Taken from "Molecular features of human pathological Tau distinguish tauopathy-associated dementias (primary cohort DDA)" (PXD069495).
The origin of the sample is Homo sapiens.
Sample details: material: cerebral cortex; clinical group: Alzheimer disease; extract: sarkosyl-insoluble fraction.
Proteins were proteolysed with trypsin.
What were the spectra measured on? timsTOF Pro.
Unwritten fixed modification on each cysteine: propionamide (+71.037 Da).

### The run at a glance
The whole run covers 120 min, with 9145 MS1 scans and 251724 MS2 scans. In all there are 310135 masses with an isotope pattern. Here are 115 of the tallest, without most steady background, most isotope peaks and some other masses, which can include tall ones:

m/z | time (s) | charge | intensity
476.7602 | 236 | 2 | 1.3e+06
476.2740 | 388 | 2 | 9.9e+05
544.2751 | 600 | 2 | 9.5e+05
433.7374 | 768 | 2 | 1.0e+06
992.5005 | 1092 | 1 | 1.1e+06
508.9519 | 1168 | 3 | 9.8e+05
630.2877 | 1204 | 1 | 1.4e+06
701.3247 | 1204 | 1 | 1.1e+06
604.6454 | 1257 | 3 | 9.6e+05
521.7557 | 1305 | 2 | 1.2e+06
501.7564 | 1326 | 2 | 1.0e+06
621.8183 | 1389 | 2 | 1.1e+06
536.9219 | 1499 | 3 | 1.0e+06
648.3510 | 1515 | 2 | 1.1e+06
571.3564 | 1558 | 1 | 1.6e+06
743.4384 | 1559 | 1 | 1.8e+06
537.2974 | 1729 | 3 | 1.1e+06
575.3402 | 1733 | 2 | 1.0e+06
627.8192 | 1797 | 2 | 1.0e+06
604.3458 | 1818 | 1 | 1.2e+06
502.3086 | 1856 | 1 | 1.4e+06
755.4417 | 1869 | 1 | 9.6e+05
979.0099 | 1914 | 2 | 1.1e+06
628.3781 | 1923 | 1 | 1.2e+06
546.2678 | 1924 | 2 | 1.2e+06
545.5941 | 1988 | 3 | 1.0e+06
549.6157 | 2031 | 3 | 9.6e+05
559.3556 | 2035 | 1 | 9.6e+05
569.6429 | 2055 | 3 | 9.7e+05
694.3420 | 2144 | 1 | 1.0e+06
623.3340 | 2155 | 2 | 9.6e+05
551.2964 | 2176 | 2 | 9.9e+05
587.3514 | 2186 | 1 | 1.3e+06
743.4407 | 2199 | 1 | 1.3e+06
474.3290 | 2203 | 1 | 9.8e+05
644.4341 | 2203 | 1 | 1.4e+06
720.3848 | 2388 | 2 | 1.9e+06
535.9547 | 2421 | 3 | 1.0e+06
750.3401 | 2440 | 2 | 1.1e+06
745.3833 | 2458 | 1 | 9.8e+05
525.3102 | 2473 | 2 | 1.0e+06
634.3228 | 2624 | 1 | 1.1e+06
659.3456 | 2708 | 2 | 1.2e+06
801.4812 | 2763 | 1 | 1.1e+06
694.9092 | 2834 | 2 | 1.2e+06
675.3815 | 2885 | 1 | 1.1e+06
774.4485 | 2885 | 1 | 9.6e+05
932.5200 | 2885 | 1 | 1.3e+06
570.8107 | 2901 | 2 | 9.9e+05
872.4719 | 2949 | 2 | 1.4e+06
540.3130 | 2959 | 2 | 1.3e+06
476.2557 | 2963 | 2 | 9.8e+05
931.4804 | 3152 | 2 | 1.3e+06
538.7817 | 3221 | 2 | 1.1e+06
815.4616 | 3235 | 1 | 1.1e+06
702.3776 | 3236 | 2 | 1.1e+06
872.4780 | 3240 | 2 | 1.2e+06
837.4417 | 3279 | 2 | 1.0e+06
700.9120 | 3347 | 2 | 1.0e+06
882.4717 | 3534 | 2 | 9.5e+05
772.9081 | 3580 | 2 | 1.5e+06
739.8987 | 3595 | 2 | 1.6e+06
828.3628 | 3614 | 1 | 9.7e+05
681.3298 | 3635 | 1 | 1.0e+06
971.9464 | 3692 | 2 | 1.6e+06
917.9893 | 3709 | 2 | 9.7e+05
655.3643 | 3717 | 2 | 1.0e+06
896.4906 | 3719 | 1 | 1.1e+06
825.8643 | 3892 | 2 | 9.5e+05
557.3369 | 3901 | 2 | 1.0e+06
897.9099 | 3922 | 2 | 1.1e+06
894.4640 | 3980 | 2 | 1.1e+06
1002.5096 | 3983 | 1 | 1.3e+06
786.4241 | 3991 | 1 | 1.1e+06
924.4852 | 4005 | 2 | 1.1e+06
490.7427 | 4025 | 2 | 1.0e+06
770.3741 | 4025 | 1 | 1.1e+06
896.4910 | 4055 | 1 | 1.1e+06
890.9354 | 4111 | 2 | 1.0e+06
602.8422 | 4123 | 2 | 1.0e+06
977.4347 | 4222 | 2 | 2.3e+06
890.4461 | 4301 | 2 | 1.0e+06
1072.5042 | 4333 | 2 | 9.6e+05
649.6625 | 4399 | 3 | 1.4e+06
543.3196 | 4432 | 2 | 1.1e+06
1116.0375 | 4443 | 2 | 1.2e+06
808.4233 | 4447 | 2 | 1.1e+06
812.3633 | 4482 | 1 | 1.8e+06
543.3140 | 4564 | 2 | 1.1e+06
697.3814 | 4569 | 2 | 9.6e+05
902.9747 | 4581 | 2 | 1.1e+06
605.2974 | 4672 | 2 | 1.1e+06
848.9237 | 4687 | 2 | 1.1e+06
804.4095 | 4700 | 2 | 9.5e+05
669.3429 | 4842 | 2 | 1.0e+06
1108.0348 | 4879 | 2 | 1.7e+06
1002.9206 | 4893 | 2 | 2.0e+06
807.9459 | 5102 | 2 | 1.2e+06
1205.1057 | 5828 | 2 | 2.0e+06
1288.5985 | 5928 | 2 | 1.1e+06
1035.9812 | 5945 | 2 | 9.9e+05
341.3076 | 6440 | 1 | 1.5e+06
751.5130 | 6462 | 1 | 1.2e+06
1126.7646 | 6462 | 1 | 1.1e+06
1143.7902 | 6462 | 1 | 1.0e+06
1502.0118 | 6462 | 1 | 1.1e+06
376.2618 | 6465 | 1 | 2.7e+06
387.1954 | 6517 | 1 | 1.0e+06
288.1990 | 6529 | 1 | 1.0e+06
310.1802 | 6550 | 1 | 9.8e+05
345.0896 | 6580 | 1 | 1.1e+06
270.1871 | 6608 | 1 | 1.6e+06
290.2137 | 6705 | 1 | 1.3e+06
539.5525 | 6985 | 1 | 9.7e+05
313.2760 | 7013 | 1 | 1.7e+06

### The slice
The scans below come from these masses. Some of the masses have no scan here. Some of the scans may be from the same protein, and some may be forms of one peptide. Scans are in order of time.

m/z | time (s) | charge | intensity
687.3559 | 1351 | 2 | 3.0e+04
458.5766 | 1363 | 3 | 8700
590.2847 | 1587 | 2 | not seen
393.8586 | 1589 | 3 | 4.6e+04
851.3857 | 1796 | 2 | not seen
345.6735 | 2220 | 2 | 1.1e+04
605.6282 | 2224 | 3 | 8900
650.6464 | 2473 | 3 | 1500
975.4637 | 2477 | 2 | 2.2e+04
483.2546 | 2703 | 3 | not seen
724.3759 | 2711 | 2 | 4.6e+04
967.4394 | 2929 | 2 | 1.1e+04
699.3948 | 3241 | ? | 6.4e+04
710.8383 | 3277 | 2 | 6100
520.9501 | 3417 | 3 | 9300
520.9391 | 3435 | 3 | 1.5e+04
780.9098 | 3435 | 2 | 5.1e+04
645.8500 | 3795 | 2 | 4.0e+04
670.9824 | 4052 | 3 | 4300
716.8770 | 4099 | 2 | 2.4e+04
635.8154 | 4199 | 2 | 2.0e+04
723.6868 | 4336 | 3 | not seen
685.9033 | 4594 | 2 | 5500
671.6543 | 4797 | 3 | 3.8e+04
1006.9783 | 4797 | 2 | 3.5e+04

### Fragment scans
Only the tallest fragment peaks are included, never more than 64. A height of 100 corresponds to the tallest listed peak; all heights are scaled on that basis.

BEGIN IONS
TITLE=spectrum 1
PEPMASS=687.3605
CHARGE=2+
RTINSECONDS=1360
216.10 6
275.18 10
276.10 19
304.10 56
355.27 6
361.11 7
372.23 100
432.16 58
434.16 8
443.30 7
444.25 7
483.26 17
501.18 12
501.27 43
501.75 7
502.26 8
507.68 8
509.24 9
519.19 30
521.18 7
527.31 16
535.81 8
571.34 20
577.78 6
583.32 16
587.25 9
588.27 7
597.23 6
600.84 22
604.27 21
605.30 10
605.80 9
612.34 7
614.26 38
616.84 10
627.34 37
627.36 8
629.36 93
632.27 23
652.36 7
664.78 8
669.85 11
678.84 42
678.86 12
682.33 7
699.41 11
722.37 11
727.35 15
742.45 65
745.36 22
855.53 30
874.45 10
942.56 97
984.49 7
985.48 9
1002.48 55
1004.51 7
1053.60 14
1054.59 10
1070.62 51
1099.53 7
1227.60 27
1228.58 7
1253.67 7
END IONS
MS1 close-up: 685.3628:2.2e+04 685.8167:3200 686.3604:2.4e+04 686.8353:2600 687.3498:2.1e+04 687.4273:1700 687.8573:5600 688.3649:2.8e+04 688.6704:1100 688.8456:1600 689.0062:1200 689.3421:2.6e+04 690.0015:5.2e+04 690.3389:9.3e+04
Matched peaks:
372.23 → y3+
942.56 → y8+
629.36 → y5+
742.45 → y6+
432.16 → b3+
304.10 → b2+
1002.48 → b8+
1070.62 → y9+
501.27 → y4+
678.84 → prec-NH3++
614.26 → b5-H2O+
519.19 → b4+
855.53 → y7+
1227.60 → b10+
632.27 → b5+
745.36 → b6+
604.27 → a5+
276.10 → a2+
483.26 → y4-H2O+
527.31 → y9-NH3++
1053.60 → y9-NH3+
501.18 → b4-H2O+
605.30 → b10-H2O++
985.48 → b8-NH3+
605.80 → b10-NH3++
501.75 → b8++
612.34 → y5-NH3+
984.49 → b8-H2O+
355.27 → internal LLK
Proposed peptide: CEQSLLKEPQK
Confidence: 99%
Protein: Neurochondrin (NCDN, Q9UBB6)

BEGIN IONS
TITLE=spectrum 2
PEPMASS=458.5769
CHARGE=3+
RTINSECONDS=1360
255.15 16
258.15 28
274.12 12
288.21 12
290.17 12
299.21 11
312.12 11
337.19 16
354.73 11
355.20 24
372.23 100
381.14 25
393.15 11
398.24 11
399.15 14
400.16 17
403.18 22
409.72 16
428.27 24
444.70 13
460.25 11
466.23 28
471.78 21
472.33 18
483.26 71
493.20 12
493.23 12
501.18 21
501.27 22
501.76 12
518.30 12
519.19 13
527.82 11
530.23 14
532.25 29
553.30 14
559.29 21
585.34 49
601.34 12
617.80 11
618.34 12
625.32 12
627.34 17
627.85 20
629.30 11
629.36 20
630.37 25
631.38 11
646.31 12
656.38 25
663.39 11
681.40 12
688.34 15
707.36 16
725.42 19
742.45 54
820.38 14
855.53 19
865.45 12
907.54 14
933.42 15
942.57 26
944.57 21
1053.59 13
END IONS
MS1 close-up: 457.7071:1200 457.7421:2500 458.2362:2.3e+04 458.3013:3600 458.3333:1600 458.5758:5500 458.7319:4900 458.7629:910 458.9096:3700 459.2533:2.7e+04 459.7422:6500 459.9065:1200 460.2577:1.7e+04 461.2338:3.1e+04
The same neutral mass as scan 1, in a different charge state and at about the same time. Recurring here: scan 1's b4+, b8++, y3+, y4+, y5+, y6+, y7+ and y8+.
Matched peaks:
372.23 → y3+
483.26 → y4-H2O+
742.45 → y6+
258.15 → y2-NH3+
942.57 → y8+
428.27 → y7++
355.20 → y3-NH3+
501.27 → y4+
471.78 → y8++
501.18 → b4-H2O+
629.36 → y5+
725.42 → y6-NH3+
855.53 → y7+
519.19 → b4+
1053.59 → y9-NH3+
501.76 → b8++
493.23 → b8-NH3++
Proposed peptide: CEQSLLKEPQK
Confidence: 99%
Protein: Neurochondrin (NCDN, Q9UBB6)

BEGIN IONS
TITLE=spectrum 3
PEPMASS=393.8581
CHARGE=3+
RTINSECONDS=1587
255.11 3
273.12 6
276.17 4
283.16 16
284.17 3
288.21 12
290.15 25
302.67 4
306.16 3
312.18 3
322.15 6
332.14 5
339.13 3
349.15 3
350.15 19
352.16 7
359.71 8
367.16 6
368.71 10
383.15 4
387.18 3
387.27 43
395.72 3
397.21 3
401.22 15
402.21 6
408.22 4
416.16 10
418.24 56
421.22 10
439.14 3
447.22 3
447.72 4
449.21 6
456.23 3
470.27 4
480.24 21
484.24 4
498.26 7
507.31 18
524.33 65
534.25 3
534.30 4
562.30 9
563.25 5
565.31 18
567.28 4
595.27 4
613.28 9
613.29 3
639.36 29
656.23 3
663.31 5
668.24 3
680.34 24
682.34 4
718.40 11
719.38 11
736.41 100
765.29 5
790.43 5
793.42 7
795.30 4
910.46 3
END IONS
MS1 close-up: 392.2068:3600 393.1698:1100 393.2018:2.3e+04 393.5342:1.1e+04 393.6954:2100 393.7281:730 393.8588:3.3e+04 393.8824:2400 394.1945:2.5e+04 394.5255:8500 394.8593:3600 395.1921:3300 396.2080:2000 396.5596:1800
Matched peaks:
736.41 → y6+
524.33 → y4+
387.27 → y3+
639.36 → y5+
350.15 → internal PDH
507.31 → y4-NH3+
288.21 → y2+
718.40 → y6-H2O+
719.38 → y6-NH3+
368.71 → y6++
562.30 → internal PDHVL
359.71 → y6-H2O++
352.16 → internal DHV
449.21 → internal PDHV
447.72 → y7-NH3++ 13C
484.24 → y8++
910.46 → y7+
656.23 → b6+
447.22 → y7-NH3++
Proposed peptide: PDGCPDHVLR
Confidence: 99%
Protein: Neurochondrin (NCDN, Q9UBB6)

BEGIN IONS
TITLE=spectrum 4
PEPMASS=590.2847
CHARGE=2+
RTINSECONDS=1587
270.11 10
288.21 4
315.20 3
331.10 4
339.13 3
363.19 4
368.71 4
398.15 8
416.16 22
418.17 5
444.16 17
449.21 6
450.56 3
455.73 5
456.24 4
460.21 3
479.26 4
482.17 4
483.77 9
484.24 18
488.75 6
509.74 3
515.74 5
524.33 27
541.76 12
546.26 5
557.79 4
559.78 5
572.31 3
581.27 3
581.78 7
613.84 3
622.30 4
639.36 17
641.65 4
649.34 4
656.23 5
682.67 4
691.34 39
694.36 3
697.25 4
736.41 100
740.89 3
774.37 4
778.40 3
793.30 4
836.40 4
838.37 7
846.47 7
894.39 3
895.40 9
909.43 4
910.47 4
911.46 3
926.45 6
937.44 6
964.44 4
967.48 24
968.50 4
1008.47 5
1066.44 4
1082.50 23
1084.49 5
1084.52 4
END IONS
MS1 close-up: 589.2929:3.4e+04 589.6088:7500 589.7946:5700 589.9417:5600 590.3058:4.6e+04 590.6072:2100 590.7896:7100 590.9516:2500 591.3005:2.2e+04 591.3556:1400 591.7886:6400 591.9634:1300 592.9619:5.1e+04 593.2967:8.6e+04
The same neutral mass as scan 3, in a different charge state and at about the same time. Shared peaks include scan 3's b6+, y2+, y4+, y5+, y6+, y6++, y7+ and y8++.
Matched peaks:
736.41 → y6+
524.33 → y4+
967.48 → y8+
1082.50 → y9+
416.16 → a4+
484.24 → y8++
639.36 → y5+
444.16 → b4+
541.76 → y9++
270.11 → b3+
581.78 → prec-NH3++
449.21 → internal PDHV
656.23 → b6+
455.73 → y7++
368.71 → y6++
288.21 → y2+
910.47 → y7+
793.30 → b7+
581.27 → prec-H2O++
Proposed peptide: PDGCPDHVLR
Confidence: 99%
Protein: Neurochondrin (NCDN, Q9UBB6)

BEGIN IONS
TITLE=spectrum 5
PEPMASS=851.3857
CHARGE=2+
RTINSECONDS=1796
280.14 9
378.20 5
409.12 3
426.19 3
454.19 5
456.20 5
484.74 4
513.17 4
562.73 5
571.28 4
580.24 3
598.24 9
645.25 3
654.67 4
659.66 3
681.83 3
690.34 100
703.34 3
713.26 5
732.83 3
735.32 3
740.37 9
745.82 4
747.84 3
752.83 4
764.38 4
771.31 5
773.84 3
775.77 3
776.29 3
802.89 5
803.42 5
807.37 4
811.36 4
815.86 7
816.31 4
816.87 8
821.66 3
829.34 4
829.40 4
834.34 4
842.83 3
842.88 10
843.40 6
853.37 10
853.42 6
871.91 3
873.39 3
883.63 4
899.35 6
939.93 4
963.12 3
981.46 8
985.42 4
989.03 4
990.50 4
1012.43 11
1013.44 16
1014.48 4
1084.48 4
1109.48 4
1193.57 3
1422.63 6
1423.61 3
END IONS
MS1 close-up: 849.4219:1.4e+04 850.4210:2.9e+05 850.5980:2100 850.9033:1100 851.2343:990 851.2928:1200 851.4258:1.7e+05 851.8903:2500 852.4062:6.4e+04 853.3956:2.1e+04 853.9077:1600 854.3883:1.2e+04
Matched peaks:
690.34 → y8+
1012.43 → b9+
842.88 → prec-NH3++
280.14 → b3+
598.24 → b6+
815.86 → y16++
899.35 → b8+
1422.63 → y14+
454.19 → b4+
378.20 → y4+
803.42 → y9+
713.26 → b7+
807.37 → y16-NH3++
1109.48 → b10+
426.19 → a4+
Proposed peptide: AHACGSDWIPAGSSGSK
Confidence: 99%
Protein: Neurochondrin (NCDN, Q9UBB6)

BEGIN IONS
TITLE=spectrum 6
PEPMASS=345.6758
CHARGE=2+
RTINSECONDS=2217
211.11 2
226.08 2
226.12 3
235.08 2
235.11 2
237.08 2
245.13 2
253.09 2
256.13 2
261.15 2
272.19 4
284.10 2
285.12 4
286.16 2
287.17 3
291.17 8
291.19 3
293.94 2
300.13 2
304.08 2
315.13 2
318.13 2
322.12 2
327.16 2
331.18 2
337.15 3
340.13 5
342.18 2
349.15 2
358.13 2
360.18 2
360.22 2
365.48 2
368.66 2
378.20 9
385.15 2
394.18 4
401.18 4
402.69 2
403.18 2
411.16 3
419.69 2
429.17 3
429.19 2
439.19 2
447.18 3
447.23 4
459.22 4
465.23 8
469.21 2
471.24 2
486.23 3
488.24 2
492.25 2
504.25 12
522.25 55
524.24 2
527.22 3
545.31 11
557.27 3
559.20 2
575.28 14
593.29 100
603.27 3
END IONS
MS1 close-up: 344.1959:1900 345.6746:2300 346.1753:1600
Matched peaks:
593.29 → y7+
522.25 → y6+
575.28 → y7-H2O+
504.25 → y6-H2O+
378.20 → y4+
465.23 → y5+
291.17 → y3+
447.23 → y5-H2O+
337.15 → prec-NH3++
226.12 → b3+
439.19 → b6-H2O+
360.18 → y4-H2O+
Proposed peptide: PAGSSGSK
Confidence: 98%
Protein: Neurochondrin (NCDN, Q9UBB6)

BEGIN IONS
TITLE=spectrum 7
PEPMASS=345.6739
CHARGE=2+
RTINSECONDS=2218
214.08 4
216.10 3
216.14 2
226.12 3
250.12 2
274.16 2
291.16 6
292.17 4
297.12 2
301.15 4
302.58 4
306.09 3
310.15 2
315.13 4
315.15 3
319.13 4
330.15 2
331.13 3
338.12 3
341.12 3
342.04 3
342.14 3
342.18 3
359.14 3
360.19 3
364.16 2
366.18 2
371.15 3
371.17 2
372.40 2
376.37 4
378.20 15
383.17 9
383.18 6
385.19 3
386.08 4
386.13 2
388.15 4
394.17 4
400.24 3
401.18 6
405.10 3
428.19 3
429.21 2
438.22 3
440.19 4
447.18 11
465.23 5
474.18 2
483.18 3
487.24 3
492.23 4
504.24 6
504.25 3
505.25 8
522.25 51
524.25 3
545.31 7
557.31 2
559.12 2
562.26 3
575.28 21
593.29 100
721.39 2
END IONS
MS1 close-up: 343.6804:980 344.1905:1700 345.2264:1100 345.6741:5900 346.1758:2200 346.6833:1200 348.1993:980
The same precursor as scan 6 and at about the same time. Recurring here: that scan's y3+, y4+, y5+, y6+ and y7+.
Matched peaks:
593.29 → y7+
522.25 → y6+
575.28 → y7-H2O+
378.20 → y4+
291.16 → y3+
504.24 → y6-H2O+
465.23 → y5+
216.10 → internal AGS
360.19 → y4-H2O+
216.14 → y2-H2O+
Proposed peptide: PAGSSGSK
Confidence: 99%
Protein: Neurochondrin (NCDN, Q9UBB6)

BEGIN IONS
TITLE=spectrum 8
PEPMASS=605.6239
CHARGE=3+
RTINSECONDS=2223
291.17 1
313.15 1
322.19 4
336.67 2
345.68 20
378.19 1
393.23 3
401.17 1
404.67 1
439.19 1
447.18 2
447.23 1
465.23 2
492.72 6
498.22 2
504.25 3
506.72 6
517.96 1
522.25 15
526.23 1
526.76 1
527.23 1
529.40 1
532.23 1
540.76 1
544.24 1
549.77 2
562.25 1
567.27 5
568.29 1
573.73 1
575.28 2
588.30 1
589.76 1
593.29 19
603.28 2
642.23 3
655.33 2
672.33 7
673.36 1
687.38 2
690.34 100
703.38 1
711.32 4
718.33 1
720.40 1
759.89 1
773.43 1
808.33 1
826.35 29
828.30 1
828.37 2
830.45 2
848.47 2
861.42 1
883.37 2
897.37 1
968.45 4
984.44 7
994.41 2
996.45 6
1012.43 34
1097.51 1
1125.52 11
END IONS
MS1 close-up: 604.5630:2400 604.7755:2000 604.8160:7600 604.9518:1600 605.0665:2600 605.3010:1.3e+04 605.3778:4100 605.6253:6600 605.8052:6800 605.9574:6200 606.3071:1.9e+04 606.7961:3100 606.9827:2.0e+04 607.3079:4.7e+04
Compared with scan 5, the neutral mass is about 113.09 Da heavier. Recurring here: scan 5's y4+ and y8+. Shifted by that mass: scan 5's b3+ to 393.23 (b4+ here), b4+ to 567.27 (b5+ here), b6+ to 711.32 (b7+ here), b7+ to 826.35 (b8+ here), b8+ to 1012.43 (b9+ here).
Matched peaks:
690.34 → y8+
1012.43 → b9+
826.35 → b8+
345.68 → y8++
593.29 → y7+
522.25 → y6+
1125.52 → b10+
984.44 → a9+
672.33 → y8-H2O+
506.72 → b9++
567.27 → b5+
322.19 → b3+
711.32 → b7+
393.23 → b4+
504.25 → y6-H2O+
575.28 → y7-H2O+
336.67 → y8-H2O++
465.23 → y5+
994.41 → b9-H2O+
313.15 → internal PAGS
404.67 → b8-H2O++
808.33 → b8-H2O+
291.17 → y3+
447.23 → y5-H2O+
378.19 → y4+
Proposed peptide: LAHACGSDWIPAGSSGSK
Confidence: 99%
Protein: Neurochondrin (NCDN, Q9UBB6)

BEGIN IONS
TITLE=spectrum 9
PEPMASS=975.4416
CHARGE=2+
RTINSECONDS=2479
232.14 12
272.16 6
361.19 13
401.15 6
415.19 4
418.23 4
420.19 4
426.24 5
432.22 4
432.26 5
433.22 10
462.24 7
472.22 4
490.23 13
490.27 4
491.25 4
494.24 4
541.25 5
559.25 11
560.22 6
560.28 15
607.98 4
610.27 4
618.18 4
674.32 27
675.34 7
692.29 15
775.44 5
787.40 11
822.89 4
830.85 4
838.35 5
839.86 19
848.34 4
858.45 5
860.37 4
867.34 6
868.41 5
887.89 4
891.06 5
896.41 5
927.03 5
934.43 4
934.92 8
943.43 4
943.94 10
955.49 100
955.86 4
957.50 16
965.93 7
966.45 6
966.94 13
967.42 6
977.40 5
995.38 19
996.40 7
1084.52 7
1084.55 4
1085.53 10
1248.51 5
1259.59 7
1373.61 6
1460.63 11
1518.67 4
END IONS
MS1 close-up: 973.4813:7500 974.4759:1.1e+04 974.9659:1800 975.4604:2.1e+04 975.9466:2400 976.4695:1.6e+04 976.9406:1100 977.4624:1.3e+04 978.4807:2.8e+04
Matched peaks:
955.49 → y9+
674.32 → y6+
839.86 → y15++
995.38 → b9+
560.28 → y5+
692.29 → b7+
490.23 → b5+
966.94 → prec-NH3++
361.19 → y3+
232.14 → y2+
559.25 → b6-H2O+
1460.63 → y13+
787.40 → y7+
401.15 → internal CEP
272.16 → b3+
1373.61 → y12+
966.45 → prec-H2O++
858.45 → y8+
896.41 → y16++
426.24 → b5-CH4SO+
830.85 → y15-H2O++
472.22 → b5-H2O+
887.89 → y16-NH3++
432.22 → y4+
1518.67 → b14+
848.34 → b8-H2O+
415.19 → y4-NH3+
1084.55 → y10+
Proposed peptide: ASIM[Oxidation]ASDCEPALNQAEGR
Confidence: 99%
Protein: Neurochondrin (NCDN, Q9UBB6)

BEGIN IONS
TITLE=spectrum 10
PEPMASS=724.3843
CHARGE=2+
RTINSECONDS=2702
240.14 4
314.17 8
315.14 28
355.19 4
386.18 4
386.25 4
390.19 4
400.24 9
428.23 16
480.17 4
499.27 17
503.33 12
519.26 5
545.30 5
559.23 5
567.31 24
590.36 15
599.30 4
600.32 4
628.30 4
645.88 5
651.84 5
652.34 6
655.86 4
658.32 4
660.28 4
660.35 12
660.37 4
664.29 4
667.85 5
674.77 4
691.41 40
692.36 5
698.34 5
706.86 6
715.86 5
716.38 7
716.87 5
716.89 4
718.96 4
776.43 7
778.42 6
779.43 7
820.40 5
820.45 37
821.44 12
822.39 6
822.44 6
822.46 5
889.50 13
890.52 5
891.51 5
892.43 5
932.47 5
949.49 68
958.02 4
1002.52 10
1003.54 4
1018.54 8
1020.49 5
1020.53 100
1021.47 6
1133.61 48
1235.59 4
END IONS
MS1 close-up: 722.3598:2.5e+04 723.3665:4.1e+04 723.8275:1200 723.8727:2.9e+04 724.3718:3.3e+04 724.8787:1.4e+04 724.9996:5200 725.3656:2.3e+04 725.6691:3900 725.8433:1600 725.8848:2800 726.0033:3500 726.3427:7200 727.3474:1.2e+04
Matched peaks:
1020.53 → y9+
949.49 → y8+
1133.61 → y10+
691.41 → y6+
820.45 → y7+
315.14 → b3+
567.31 → y10++
499.27 → b5+
428.23 → b4+
590.36 → y5+
503.33 → y4+
660.35 → y11++
1002.52 → y9-H2O+
314.17 → internal LAE
652.34 → y11-NH3++ 13C
715.86 → prec-NH3++
651.84 → y11-NH3++
932.47 → y8-NH3+
628.30 → b6+
Proposed peptide: GAWLAEETSSLRK
Confidence: 99%
Protein: Neurochondrin (NCDN, Q9UBB6)

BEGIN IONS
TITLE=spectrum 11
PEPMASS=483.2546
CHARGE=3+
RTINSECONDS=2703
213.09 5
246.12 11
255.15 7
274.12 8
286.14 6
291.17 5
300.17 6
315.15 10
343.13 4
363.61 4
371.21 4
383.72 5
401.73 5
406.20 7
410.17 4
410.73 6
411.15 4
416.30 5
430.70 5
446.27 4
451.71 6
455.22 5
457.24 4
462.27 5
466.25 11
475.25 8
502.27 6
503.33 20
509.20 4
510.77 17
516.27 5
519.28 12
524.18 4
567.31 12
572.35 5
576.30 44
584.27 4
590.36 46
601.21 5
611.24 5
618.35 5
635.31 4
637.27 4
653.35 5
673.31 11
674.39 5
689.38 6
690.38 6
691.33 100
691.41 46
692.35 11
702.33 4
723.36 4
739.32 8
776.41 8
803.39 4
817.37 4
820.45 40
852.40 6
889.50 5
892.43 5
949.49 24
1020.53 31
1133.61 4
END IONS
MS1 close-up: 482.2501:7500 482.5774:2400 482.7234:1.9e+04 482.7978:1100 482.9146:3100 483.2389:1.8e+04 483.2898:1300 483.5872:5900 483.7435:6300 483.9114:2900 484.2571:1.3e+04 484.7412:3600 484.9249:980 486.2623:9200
The same neutral mass as scan 10, in a different charge state and at about the same time. Recurring here: that scan's y4+, y5+, y6+, y7+, y8+, y9+, y10+ and y10++.
Matched peaks:
691.41 → y6+
590.36 → y5+
820.45 → y7+
1020.53 → y9+
949.49 → y8+
503.33 → y4+
510.77 → y9++
567.31 → y10++
466.25 → y8-H2O++
315.15 → b3+
475.25 → y8++
410.73 → y7++
416.30 → y3+
572.35 → y5-H2O+
674.39 → y6-NH3+
401.73 → y7-H2O++
371.21 → internal AWL
1133.61 → y10+
Proposed peptide: GAWLAEETSSLRK
Confidence: 99%
Protein: Neurochondrin (NCDN, Q9UBB6)

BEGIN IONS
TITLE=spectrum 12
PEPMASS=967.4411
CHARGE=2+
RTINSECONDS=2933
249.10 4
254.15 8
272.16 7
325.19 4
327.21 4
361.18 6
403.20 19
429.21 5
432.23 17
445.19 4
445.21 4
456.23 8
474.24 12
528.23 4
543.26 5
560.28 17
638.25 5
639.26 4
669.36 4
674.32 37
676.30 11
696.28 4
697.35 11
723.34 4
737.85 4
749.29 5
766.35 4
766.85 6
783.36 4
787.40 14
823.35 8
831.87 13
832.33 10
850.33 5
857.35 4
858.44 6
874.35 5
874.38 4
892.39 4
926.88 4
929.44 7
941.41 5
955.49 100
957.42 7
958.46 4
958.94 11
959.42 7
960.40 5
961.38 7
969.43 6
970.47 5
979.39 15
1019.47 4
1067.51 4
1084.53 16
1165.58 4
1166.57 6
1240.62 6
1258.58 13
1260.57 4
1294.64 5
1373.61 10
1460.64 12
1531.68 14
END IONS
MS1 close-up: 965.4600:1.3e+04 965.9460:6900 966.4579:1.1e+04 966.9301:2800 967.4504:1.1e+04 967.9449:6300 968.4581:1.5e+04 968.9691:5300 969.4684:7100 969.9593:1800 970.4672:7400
Relative to scan 9, the neutral mass is about 16.00 Da lighter. The peaks in common include scan 9's y5+, y6+, y7+, y8+, y9+, y10+, y12+ and y13+. Moved by the same mass, divided by the ion's charge: that scan's b5+ to 474.24, b7+ to 676.30, b9+ to 979.39, y15++ to 831.87.
Matched peaks:
955.49 → y9+
674.32 → y6+
403.20 → b4+
560.28 → y5+
432.23 → y4+
1084.53 → y10+
979.39 → b9+
1531.68 → y14+
787.40 → y7+
831.87 → y15++
1258.58 → y11+
1460.64 → y13+
474.24 → b5+
958.94 → prec-NH3++
676.30 → b7+
832.33 → b8-H2O+
1373.61 → y12+
456.23 → b5-H2O+
823.35 → y15-NH3++
254.15 → b3-H2O+
961.38 → b9-H2O+
272.16 → b3+
858.44 → y8+
766.85 → y14++ 13C
361.18 → y3+
850.33 → b8+
543.26 → b6-H2O+
1260.57 → b12+
766.35 → y14++
1067.51 → y10-NH3+
Proposed peptide: ASIMASDCEPALNQAEGR
Confidence: 99%
Protein: Neurochondrin (NCDN, Q9UBB6)

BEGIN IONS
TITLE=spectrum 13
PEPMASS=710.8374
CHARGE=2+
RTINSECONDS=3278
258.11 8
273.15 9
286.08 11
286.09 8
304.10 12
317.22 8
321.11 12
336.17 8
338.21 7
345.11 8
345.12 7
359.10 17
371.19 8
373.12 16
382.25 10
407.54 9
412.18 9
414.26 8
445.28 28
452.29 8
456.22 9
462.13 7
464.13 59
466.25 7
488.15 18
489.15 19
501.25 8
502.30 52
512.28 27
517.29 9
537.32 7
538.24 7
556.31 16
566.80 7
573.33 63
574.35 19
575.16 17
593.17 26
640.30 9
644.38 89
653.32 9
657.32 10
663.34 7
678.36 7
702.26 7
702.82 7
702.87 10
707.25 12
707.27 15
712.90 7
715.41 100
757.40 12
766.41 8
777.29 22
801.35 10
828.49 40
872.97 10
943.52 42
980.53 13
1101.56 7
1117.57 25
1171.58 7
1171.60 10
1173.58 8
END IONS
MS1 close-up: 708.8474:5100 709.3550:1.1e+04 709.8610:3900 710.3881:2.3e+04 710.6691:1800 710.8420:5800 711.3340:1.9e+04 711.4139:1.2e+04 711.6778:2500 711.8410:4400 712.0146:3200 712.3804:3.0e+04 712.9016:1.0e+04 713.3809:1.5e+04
Matched peaks:
715.41 → y8+
644.38 → y7+
573.33 → y6+
464.13 → internal CCD
502.30 → y5+
943.52 → y10+
828.49 → y9+
445.28 → y4+
593.17 → b4+
1117.57 → y11+
777.29 → b6+
575.16 → b4-H2O+
556.31 → y6-NH3+
304.10 → b2+
286.08 → b2-H2O+
317.22 → y3+
Proposed peptide: [Acetyl]-SCCDLAAAGQLGK
Confidence: 99%
Protein: Neurochondrin (NCDN, Q9UBB6)

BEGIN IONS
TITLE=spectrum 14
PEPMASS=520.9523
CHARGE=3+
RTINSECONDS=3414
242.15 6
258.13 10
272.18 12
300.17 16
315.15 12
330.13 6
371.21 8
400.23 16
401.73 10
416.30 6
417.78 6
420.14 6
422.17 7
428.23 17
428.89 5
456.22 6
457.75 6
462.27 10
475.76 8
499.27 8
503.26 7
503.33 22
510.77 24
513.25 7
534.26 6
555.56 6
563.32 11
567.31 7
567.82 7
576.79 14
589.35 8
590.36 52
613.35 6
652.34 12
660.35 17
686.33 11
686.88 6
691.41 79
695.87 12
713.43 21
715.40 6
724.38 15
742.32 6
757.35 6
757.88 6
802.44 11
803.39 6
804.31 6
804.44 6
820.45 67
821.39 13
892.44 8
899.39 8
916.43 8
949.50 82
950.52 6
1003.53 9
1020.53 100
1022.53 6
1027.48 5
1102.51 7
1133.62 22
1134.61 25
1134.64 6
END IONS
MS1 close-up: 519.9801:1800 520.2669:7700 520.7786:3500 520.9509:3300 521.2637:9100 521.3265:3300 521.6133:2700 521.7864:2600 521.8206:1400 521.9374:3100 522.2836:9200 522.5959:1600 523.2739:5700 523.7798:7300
Relative to scan 10, this peptide measures about 113.08 Da heavier. Recurring here: scan 10's y5+, y6+, y7+, y8+, y9+, y10+, y10++ and y11++. Moved by the same mass: that scan's b3+ to 428.23 (b4+ here).
Matched peaks:
1020.53 → y9+
949.50 → y8+
691.41 → y6+
820.45 → y7+
590.36 → y5+
1134.61 → y10+ 13C
510.77 → y9++
503.33 → y4+
1133.62 → y10+
428.23 → b4+
660.35 → y11++
300.17 → internal WL
400.23 → a4+
724.38 → y13++
272.18 → internal WL-CO
695.87 → y12++
315.15 → internal GAW
802.44 → y7-H2O+
258.13 → internal AW
401.73 → y7-H2O++
371.21 → internal AWL
567.31 → y10++
330.13 → internal AEE
416.30 → y3+
242.15 → b3+
Proposed peptide: LGAWLAEETSSLRK
Confidence: 99%
Protein: Neurochondrin (NCDN, Q9UBB6)

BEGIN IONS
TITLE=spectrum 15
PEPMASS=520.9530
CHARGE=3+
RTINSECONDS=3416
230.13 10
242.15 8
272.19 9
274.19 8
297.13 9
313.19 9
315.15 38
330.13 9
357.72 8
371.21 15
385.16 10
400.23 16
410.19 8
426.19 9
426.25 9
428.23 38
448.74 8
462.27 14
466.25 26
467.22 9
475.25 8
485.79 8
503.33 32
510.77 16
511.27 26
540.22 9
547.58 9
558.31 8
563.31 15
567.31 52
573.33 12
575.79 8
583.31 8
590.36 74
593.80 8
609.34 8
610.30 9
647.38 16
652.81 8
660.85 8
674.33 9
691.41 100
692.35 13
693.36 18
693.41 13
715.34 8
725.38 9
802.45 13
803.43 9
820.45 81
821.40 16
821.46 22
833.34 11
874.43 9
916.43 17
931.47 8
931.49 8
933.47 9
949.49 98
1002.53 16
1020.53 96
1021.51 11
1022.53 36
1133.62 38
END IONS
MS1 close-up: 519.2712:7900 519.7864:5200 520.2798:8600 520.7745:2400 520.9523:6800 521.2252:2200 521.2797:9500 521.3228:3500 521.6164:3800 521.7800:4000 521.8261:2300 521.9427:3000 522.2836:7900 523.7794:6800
Same precursor as scan 14 and at about the same time. Shared peaks include scan 14's y5+, y6+, y7+, y8+, y9+, y9++, y10+ and y10++.
Matched peaks:
691.41 → y6+
949.49 → y8+
1020.53 → y9+
820.45 → y7+
590.36 → y5+
567.31 → y10++
428.23 → b4+
1133.62 → y10+
315.15 → internal GAW
503.33 → y4+
466.25 → y8-H2O++
400.23 → a4+
510.77 → y9++
1002.53 → y9-H2O+
371.21 → internal AWL
802.45 → y7-H2O+
573.33 → y5-NH3+
330.13 → internal AEE
803.43 → y7-NH3+
475.25 → y8++
558.31 → y10-H2O++
931.49 → y8-H2O+
242.15 → b3+
Proposed peptide: LGAWLAEETSSLRK
Confidence: 99%
Protein: Neurochondrin (NCDN, Q9UBB6)

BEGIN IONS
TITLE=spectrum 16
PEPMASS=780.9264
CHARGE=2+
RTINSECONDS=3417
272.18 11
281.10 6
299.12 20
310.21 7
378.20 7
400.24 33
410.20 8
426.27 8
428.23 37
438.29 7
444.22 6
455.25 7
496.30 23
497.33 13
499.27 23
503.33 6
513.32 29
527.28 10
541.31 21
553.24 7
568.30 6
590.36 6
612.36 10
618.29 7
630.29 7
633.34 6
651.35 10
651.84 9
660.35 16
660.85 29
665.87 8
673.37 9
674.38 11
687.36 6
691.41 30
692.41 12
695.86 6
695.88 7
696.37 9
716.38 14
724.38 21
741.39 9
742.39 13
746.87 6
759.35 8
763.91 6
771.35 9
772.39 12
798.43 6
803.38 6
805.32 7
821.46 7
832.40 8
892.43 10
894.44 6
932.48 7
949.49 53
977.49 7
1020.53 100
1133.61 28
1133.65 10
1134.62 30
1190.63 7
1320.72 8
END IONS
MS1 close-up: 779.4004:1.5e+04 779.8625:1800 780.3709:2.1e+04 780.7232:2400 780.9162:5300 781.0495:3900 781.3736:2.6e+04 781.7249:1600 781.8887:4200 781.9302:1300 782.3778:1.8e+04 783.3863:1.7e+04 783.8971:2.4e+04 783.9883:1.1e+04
The same neutral mass as scan 15, in a different charge state and at about the same time. Shared peaks include scan 15's b4+, y4+, y5+, y6+, y8+, y9+ and y10+.
Matched peaks:
1020.53 → y9+
949.49 → y8+
428.23 → b4+
691.41 → y6+
1134.62 → y10+ 13C
513.32 → a5+
1133.61 → y10+
541.31 → b5+
724.38 → y13++
660.35 → y11++
674.38 → y6-NH3+
651.35 → y11-H2O++
651.84 → y11-NH3++
741.39 → b7+
695.88 → y12++
590.36 → y5+
503.33 → y4+
687.36 → y12-NH3++
Proposed peptide: LGAWLAEETSSLRK
Confidence: 99%
Protein: Neurochondrin (NCDN, Q9UBB6)

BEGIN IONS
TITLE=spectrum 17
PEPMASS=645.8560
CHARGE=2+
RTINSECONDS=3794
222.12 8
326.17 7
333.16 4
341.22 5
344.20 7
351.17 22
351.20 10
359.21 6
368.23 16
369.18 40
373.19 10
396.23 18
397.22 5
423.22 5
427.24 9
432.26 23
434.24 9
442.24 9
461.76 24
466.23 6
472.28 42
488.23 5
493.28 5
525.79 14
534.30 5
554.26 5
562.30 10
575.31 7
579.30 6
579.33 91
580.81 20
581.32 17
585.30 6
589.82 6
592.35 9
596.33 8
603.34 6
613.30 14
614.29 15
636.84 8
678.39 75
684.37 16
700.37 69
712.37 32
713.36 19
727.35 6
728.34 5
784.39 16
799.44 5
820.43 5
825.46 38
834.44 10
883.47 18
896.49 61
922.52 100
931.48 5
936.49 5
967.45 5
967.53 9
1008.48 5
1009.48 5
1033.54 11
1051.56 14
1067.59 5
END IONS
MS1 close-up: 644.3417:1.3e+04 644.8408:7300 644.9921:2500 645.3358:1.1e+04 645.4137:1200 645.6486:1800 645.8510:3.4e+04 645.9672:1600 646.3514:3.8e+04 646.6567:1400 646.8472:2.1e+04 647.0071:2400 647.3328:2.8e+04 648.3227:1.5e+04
Matched peaks:
922.52 → y8+
579.33 → y5+
678.39 → y6+
369.18 → b3+
825.46 → y7+
712.37 → b6+
461.76 → y8++
432.26 → y4+
581.32 → y10-H2O++
684.37 → a6+
613.30 → b5+
1051.56 → y9+
562.30 → y5-NH3+
222.12 → b2-H2O+
636.84 → prec-H2O++
344.20 → y3-NH3+
585.30 → a5+
466.23 → b4+
Proposed peptide: [Gln->pyro-Glu]-QKEPFVFASVR
Confidence: 90%
Protein: Neurochondrin (NCDN, Q9UBB6)

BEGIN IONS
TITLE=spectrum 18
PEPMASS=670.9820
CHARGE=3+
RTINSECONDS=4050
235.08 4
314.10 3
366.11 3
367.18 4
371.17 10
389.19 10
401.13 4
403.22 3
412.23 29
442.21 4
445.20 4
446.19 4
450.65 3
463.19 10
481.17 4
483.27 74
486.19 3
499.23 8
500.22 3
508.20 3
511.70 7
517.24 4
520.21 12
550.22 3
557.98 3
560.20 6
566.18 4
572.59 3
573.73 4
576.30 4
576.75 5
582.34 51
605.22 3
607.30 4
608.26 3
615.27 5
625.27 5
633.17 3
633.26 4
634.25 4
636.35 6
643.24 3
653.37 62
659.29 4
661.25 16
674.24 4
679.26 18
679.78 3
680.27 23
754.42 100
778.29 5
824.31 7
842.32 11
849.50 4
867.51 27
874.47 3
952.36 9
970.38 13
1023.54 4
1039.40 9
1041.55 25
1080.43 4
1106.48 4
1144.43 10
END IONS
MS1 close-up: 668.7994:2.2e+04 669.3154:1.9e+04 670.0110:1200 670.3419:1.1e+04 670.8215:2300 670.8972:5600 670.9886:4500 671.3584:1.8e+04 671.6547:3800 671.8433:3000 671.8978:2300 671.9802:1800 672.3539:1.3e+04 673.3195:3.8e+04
Matched peaks:
754.42 → y8+
483.27 → y5+
653.37 → y7+
582.34 → y6+
412.23 → y4+
867.51 → y9+
1041.55 → y10+
679.26 → b6+
661.25 → b6-H2O+
970.38 → b8+
842.32 → b7+
1144.43 → b9+
389.19 → internal CLT
371.17 → internal CLT-H2O
463.19 → b4+
952.36 → b8-H2O+
824.31 → b7-H2O+
636.35 → y7-NH3+
560.20 → b5-H2O+
1023.54 → y10-H2O+
1080.43 → b9-CH4SO+
849.50 → y9-H2O+
517.24 → internal QCLT
235.08 → b2+
576.30 → y11-H2O++
508.20 → internal DTYQ
Proposed peptide: SM[Oxidation]IDDTYQCLTAVAGT[Dehydrated]PR
Confidence: 85%
Lower-ranked matches: something unlisted 15%
Protein: Neurochondrin (NCDN, Q9UBB6)

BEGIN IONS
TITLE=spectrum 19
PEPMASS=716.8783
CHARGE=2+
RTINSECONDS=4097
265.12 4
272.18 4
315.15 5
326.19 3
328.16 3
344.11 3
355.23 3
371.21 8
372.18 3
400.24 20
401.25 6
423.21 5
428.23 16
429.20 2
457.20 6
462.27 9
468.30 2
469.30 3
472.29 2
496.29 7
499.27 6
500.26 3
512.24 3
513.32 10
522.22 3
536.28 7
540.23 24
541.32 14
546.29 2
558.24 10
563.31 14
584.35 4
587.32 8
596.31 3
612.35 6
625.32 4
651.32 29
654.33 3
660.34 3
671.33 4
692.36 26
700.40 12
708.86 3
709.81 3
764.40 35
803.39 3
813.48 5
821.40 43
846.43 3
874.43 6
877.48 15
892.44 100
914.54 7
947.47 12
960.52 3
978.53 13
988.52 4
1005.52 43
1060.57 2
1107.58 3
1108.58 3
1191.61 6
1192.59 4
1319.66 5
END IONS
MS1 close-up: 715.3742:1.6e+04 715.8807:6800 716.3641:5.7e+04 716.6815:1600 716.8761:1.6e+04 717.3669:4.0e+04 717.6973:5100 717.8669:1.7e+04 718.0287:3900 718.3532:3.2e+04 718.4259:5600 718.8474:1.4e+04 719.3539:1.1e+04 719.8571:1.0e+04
Against scan 14, the neutral mass is about 128.09 Da lighter. Recurring here: that scan's b4+. Moved by the same mass: that scan's y5+ to 462.27 (y4+ here), y6+ to 563.31 (y5+ here), y7+ to 692.36 (y6+ here), y8+ to 821.40 (y7+ here), y9+ to 892.44 (y8+ here).
Matched peaks:
892.44 → y8+
1005.52 → y9+
821.40 → y7+
692.36 → y6+
400.24 → a4+
428.23 → b4+
563.31 → y5+
541.32 → b5+
513.32 → a5+
462.27 → y4+
371.21 → internal AWL
612.35 → b6+
874.43 → y8-H2O+
1191.61 → y10+
1319.66 → y12+
315.15 → internal GAW
596.31 → y10++
660.34 → y12++
803.39 → y7-H2O+
546.29 → y5-NH3+
Proposed peptide: LGAWLAEETSSLR
Confidence: 99%
Protein: Neurochondrin (NCDN, Q9UBB6)

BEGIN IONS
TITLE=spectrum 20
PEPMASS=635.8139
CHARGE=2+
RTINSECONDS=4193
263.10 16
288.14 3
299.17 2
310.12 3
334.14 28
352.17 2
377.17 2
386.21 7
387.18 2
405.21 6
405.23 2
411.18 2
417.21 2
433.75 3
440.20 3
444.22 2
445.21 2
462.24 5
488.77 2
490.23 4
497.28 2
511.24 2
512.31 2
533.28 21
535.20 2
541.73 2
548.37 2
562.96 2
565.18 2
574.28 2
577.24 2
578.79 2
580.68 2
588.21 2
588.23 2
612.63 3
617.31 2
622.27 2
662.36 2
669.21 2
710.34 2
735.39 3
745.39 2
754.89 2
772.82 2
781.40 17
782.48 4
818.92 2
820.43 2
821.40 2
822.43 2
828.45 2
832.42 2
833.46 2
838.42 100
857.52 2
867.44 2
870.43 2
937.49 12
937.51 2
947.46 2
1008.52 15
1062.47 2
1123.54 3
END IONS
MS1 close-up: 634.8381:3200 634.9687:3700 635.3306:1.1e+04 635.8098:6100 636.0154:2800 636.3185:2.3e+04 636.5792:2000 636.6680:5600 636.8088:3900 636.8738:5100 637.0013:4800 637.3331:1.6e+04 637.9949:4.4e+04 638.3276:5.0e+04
Matched peaks:
838.42 → y7+
334.14 → b3+
533.28 → y4+
781.40 → y6+
263.10 → b2+
1008.52 → y9+
937.49 → y8+
386.21 → y3+
405.21 → internal VGFT
490.23 → b5+
1123.54 → y10+
821.40 → y7-NH3+
617.31 → y5-NH3+
Proposed peptide: FDAVGFTFPNR
Confidence: 99%
Protein: Neurochondrin (NCDN, Q9UBB6)

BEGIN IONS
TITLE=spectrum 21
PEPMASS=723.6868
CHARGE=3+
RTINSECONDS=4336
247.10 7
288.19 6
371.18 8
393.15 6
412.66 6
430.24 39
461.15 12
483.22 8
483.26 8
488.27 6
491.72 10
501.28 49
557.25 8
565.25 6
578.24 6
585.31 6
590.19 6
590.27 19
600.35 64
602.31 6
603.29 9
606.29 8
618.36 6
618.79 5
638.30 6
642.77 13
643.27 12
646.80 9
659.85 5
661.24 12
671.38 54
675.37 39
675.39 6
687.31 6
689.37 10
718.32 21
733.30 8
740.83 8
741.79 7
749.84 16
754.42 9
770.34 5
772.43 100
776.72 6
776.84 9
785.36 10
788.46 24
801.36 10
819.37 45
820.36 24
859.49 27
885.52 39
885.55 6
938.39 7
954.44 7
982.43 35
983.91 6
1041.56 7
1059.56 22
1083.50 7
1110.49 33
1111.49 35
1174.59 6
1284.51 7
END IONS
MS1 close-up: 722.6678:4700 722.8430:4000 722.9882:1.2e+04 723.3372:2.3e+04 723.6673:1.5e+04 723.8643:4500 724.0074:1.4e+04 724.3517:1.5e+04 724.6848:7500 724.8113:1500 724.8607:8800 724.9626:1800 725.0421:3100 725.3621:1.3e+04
Matched peaks:
772.43 → y8+
600.35 → y6+
671.38 → y7+
501.28 → y5+
819.37 → b7+
430.24 → y4+
885.52 → y9+
1111.49 → b9+ 13C
982.43 → b8+
1110.49 → b9+
1059.56 → y10+
718.32 → b6+
749.84 → b12++
642.77 → b10++
785.36 → b13++
801.36 → b7-H2O+
491.72 → b8++
776.84 → b13-NH3++
603.29 → b5+
754.42 → y8-H2O+
740.83 → b12-H2O++
483.26 → y5-H2O+
954.44 → y17-H2O++
1041.56 → y10-H2O+
1284.51 → b10+
488.27 → b4+
585.31 → y11-H2O++
Proposed peptide: RSMIDDTYQCLTAVAGTPR
Confidence: 99%
Protein: Neurochondrin (NCDN, Q9UBB6)

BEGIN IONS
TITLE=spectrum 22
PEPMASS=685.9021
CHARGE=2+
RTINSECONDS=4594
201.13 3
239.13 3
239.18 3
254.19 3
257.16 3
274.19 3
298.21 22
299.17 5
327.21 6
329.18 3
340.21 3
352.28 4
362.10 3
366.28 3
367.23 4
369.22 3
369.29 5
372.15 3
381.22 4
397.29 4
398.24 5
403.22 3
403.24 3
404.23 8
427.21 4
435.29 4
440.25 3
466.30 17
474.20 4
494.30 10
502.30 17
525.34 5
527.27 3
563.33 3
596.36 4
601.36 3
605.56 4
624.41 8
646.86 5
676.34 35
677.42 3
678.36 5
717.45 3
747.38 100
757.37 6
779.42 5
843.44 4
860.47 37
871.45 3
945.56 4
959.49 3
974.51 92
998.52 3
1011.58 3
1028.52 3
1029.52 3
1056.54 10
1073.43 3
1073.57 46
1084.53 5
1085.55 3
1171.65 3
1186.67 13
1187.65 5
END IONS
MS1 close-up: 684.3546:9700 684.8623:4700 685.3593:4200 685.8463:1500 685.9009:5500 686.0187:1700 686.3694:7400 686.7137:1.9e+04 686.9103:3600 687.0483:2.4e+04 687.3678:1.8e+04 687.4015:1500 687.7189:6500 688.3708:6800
Matched peaks:
747.38 → y6+
974.51 → y8+
1073.57 → y9+
860.47 → y7+
676.34 → y5+
298.21 → b3+
502.30 → y4+
1186.67 → y10+
494.30 → b5-NH3+
1056.54 → y9-NH3+
624.41 → b6+
398.24 → internal VNLA
299.17 → internal NLA
369.29 → a4+
843.44 → y7-NH3+
397.29 → b4+
474.20 → internal ACVE
274.19 → y2+
403.24 → y3+
257.16 → y2-NH3+
Proposed peptide: ALLVNLACVEVR
Confidence: 99%
Protein: Neurochondrin (NCDN, Q9UBB6)

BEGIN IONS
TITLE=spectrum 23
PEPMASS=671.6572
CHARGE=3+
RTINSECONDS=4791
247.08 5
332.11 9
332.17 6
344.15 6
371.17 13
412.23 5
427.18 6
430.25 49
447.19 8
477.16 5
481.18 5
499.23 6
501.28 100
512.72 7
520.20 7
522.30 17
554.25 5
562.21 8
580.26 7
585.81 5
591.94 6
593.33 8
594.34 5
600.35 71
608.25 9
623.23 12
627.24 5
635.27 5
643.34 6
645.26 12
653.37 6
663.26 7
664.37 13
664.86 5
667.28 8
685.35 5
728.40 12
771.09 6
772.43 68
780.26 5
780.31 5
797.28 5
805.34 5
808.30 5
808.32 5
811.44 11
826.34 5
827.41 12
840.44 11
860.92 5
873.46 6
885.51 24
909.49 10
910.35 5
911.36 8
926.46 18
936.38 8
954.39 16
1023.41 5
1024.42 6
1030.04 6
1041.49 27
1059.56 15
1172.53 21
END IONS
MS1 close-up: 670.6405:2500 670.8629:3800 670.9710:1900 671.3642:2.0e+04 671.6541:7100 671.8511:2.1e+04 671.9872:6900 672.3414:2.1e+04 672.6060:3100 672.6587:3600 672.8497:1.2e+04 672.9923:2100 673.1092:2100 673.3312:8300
Relative to scan 21, the neutral mass is about 156.09 Da lighter. Shared peaks include scan 21's y4+, y5+, y6+, y8+, y9+ and y10+. Shifted by that mass: that scan's b5+ to 447.19 (b4+ here), b6+ to 562.21 (b5+ here), b8+ to 826.34 (b7+ here), b9+ to 954.39 (b8+ here).
Matched peaks:
501.28 → y5+
600.35 → y6+
772.43 → y8+
430.25 → y4+
885.51 → y9+
954.39 → b8+
1059.56 → y10+
645.26 → b6-H2O+
332.11 → internal DDT
447.19 → b4+
936.38 → b8-H2O+
562.21 → b5+
663.26 → b6+
653.37 → y7-H2O+
332.17 → b3+
808.32 → b7-H2O+
826.34 → b7+
412.23 → y4-H2O+
585.81 → y11-NH3++
635.27 → a6+
Proposed peptide: SMIDDTYQCLTAVAGTPR
Confidence: 99%
Protein: Neurochondrin (NCDN, Q9UBB6)
Probable co-eluting peptide: AVMDDFAAFVEK, 2+, precursor 671.82. Ions: y4+ 522.30, y5+ 593.33, y6+ 664.37, y7+ 811.44, y8+ 926.46, y9+ 1041.49, y10+ 1172.53

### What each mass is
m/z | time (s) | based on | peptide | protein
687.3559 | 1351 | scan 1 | CEQSLLKEPQK | NCDN
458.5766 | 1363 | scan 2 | CEQSLLKEPQK | NCDN
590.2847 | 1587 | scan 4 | PDGCPDHVLR | NCDN
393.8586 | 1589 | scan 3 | PDGCPDHVLR | NCDN
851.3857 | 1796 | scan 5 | AHACGSDWIPAGSSGSK | NCDN
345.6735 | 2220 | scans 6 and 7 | PAGSSGSK | NCDN
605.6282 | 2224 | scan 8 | LAHACGSDWIPAGSSGSK | NCDN
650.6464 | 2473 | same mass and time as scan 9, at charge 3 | ASIM[Oxidation]ASDCEPALNQAEGR | NCDN
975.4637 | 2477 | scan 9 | ASIM[Oxidation]ASDCEPALNQAEGR | NCDN
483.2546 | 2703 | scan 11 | GAWLAEETSSLRK | NCDN
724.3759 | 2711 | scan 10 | GAWLAEETSSLRK | NCDN
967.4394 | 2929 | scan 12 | ASIMASDCEPALNQAEGR | NCDN
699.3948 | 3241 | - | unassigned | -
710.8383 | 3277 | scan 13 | [Acetyl]-SCCDLAAAGQLGK | NCDN
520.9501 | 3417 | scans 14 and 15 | LGAWLAEETSSLRK | NCDN
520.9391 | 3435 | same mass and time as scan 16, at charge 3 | LGAWLAEETSSLRK | NCDN
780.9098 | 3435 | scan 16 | LGAWLAEETSSLRK | NCDN
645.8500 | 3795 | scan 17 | [Gln->pyro-Glu]-QKEPFVFASVR | NCDN
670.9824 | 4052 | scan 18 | SM[Oxidation]IDDTYQCLTAVAGT[Dehydrated]PR | NCDN
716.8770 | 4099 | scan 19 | LGAWLAEETSSLR | NCDN
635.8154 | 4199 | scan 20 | FDAVGFTFPNR | NCDN
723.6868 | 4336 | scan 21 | RSMIDDTYQCLTAVAGTPR | NCDN
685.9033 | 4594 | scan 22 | ALLVNLACVEVR | NCDN
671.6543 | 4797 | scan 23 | SMIDDTYQCLTAVAGTPR | NCDN
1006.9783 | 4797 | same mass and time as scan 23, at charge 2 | SMIDDTYQCLTAVAGTPR | NCDN

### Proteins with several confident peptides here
- Scans 1, 2, 3, 4, 5, 6, 7, 8, 9, 10, 11, 12, 13, 14, 15, 16, 17, 18, 19, 20, 21, 22 and 23: 15 peptides of Neurochondrin (NCDN, Q9UBB6). These scans cover residues 2-32, 77-87, 95-104, 149-167, 288-305, 308-319, 351-361, 387-397 and 399-412 of its 729 residues.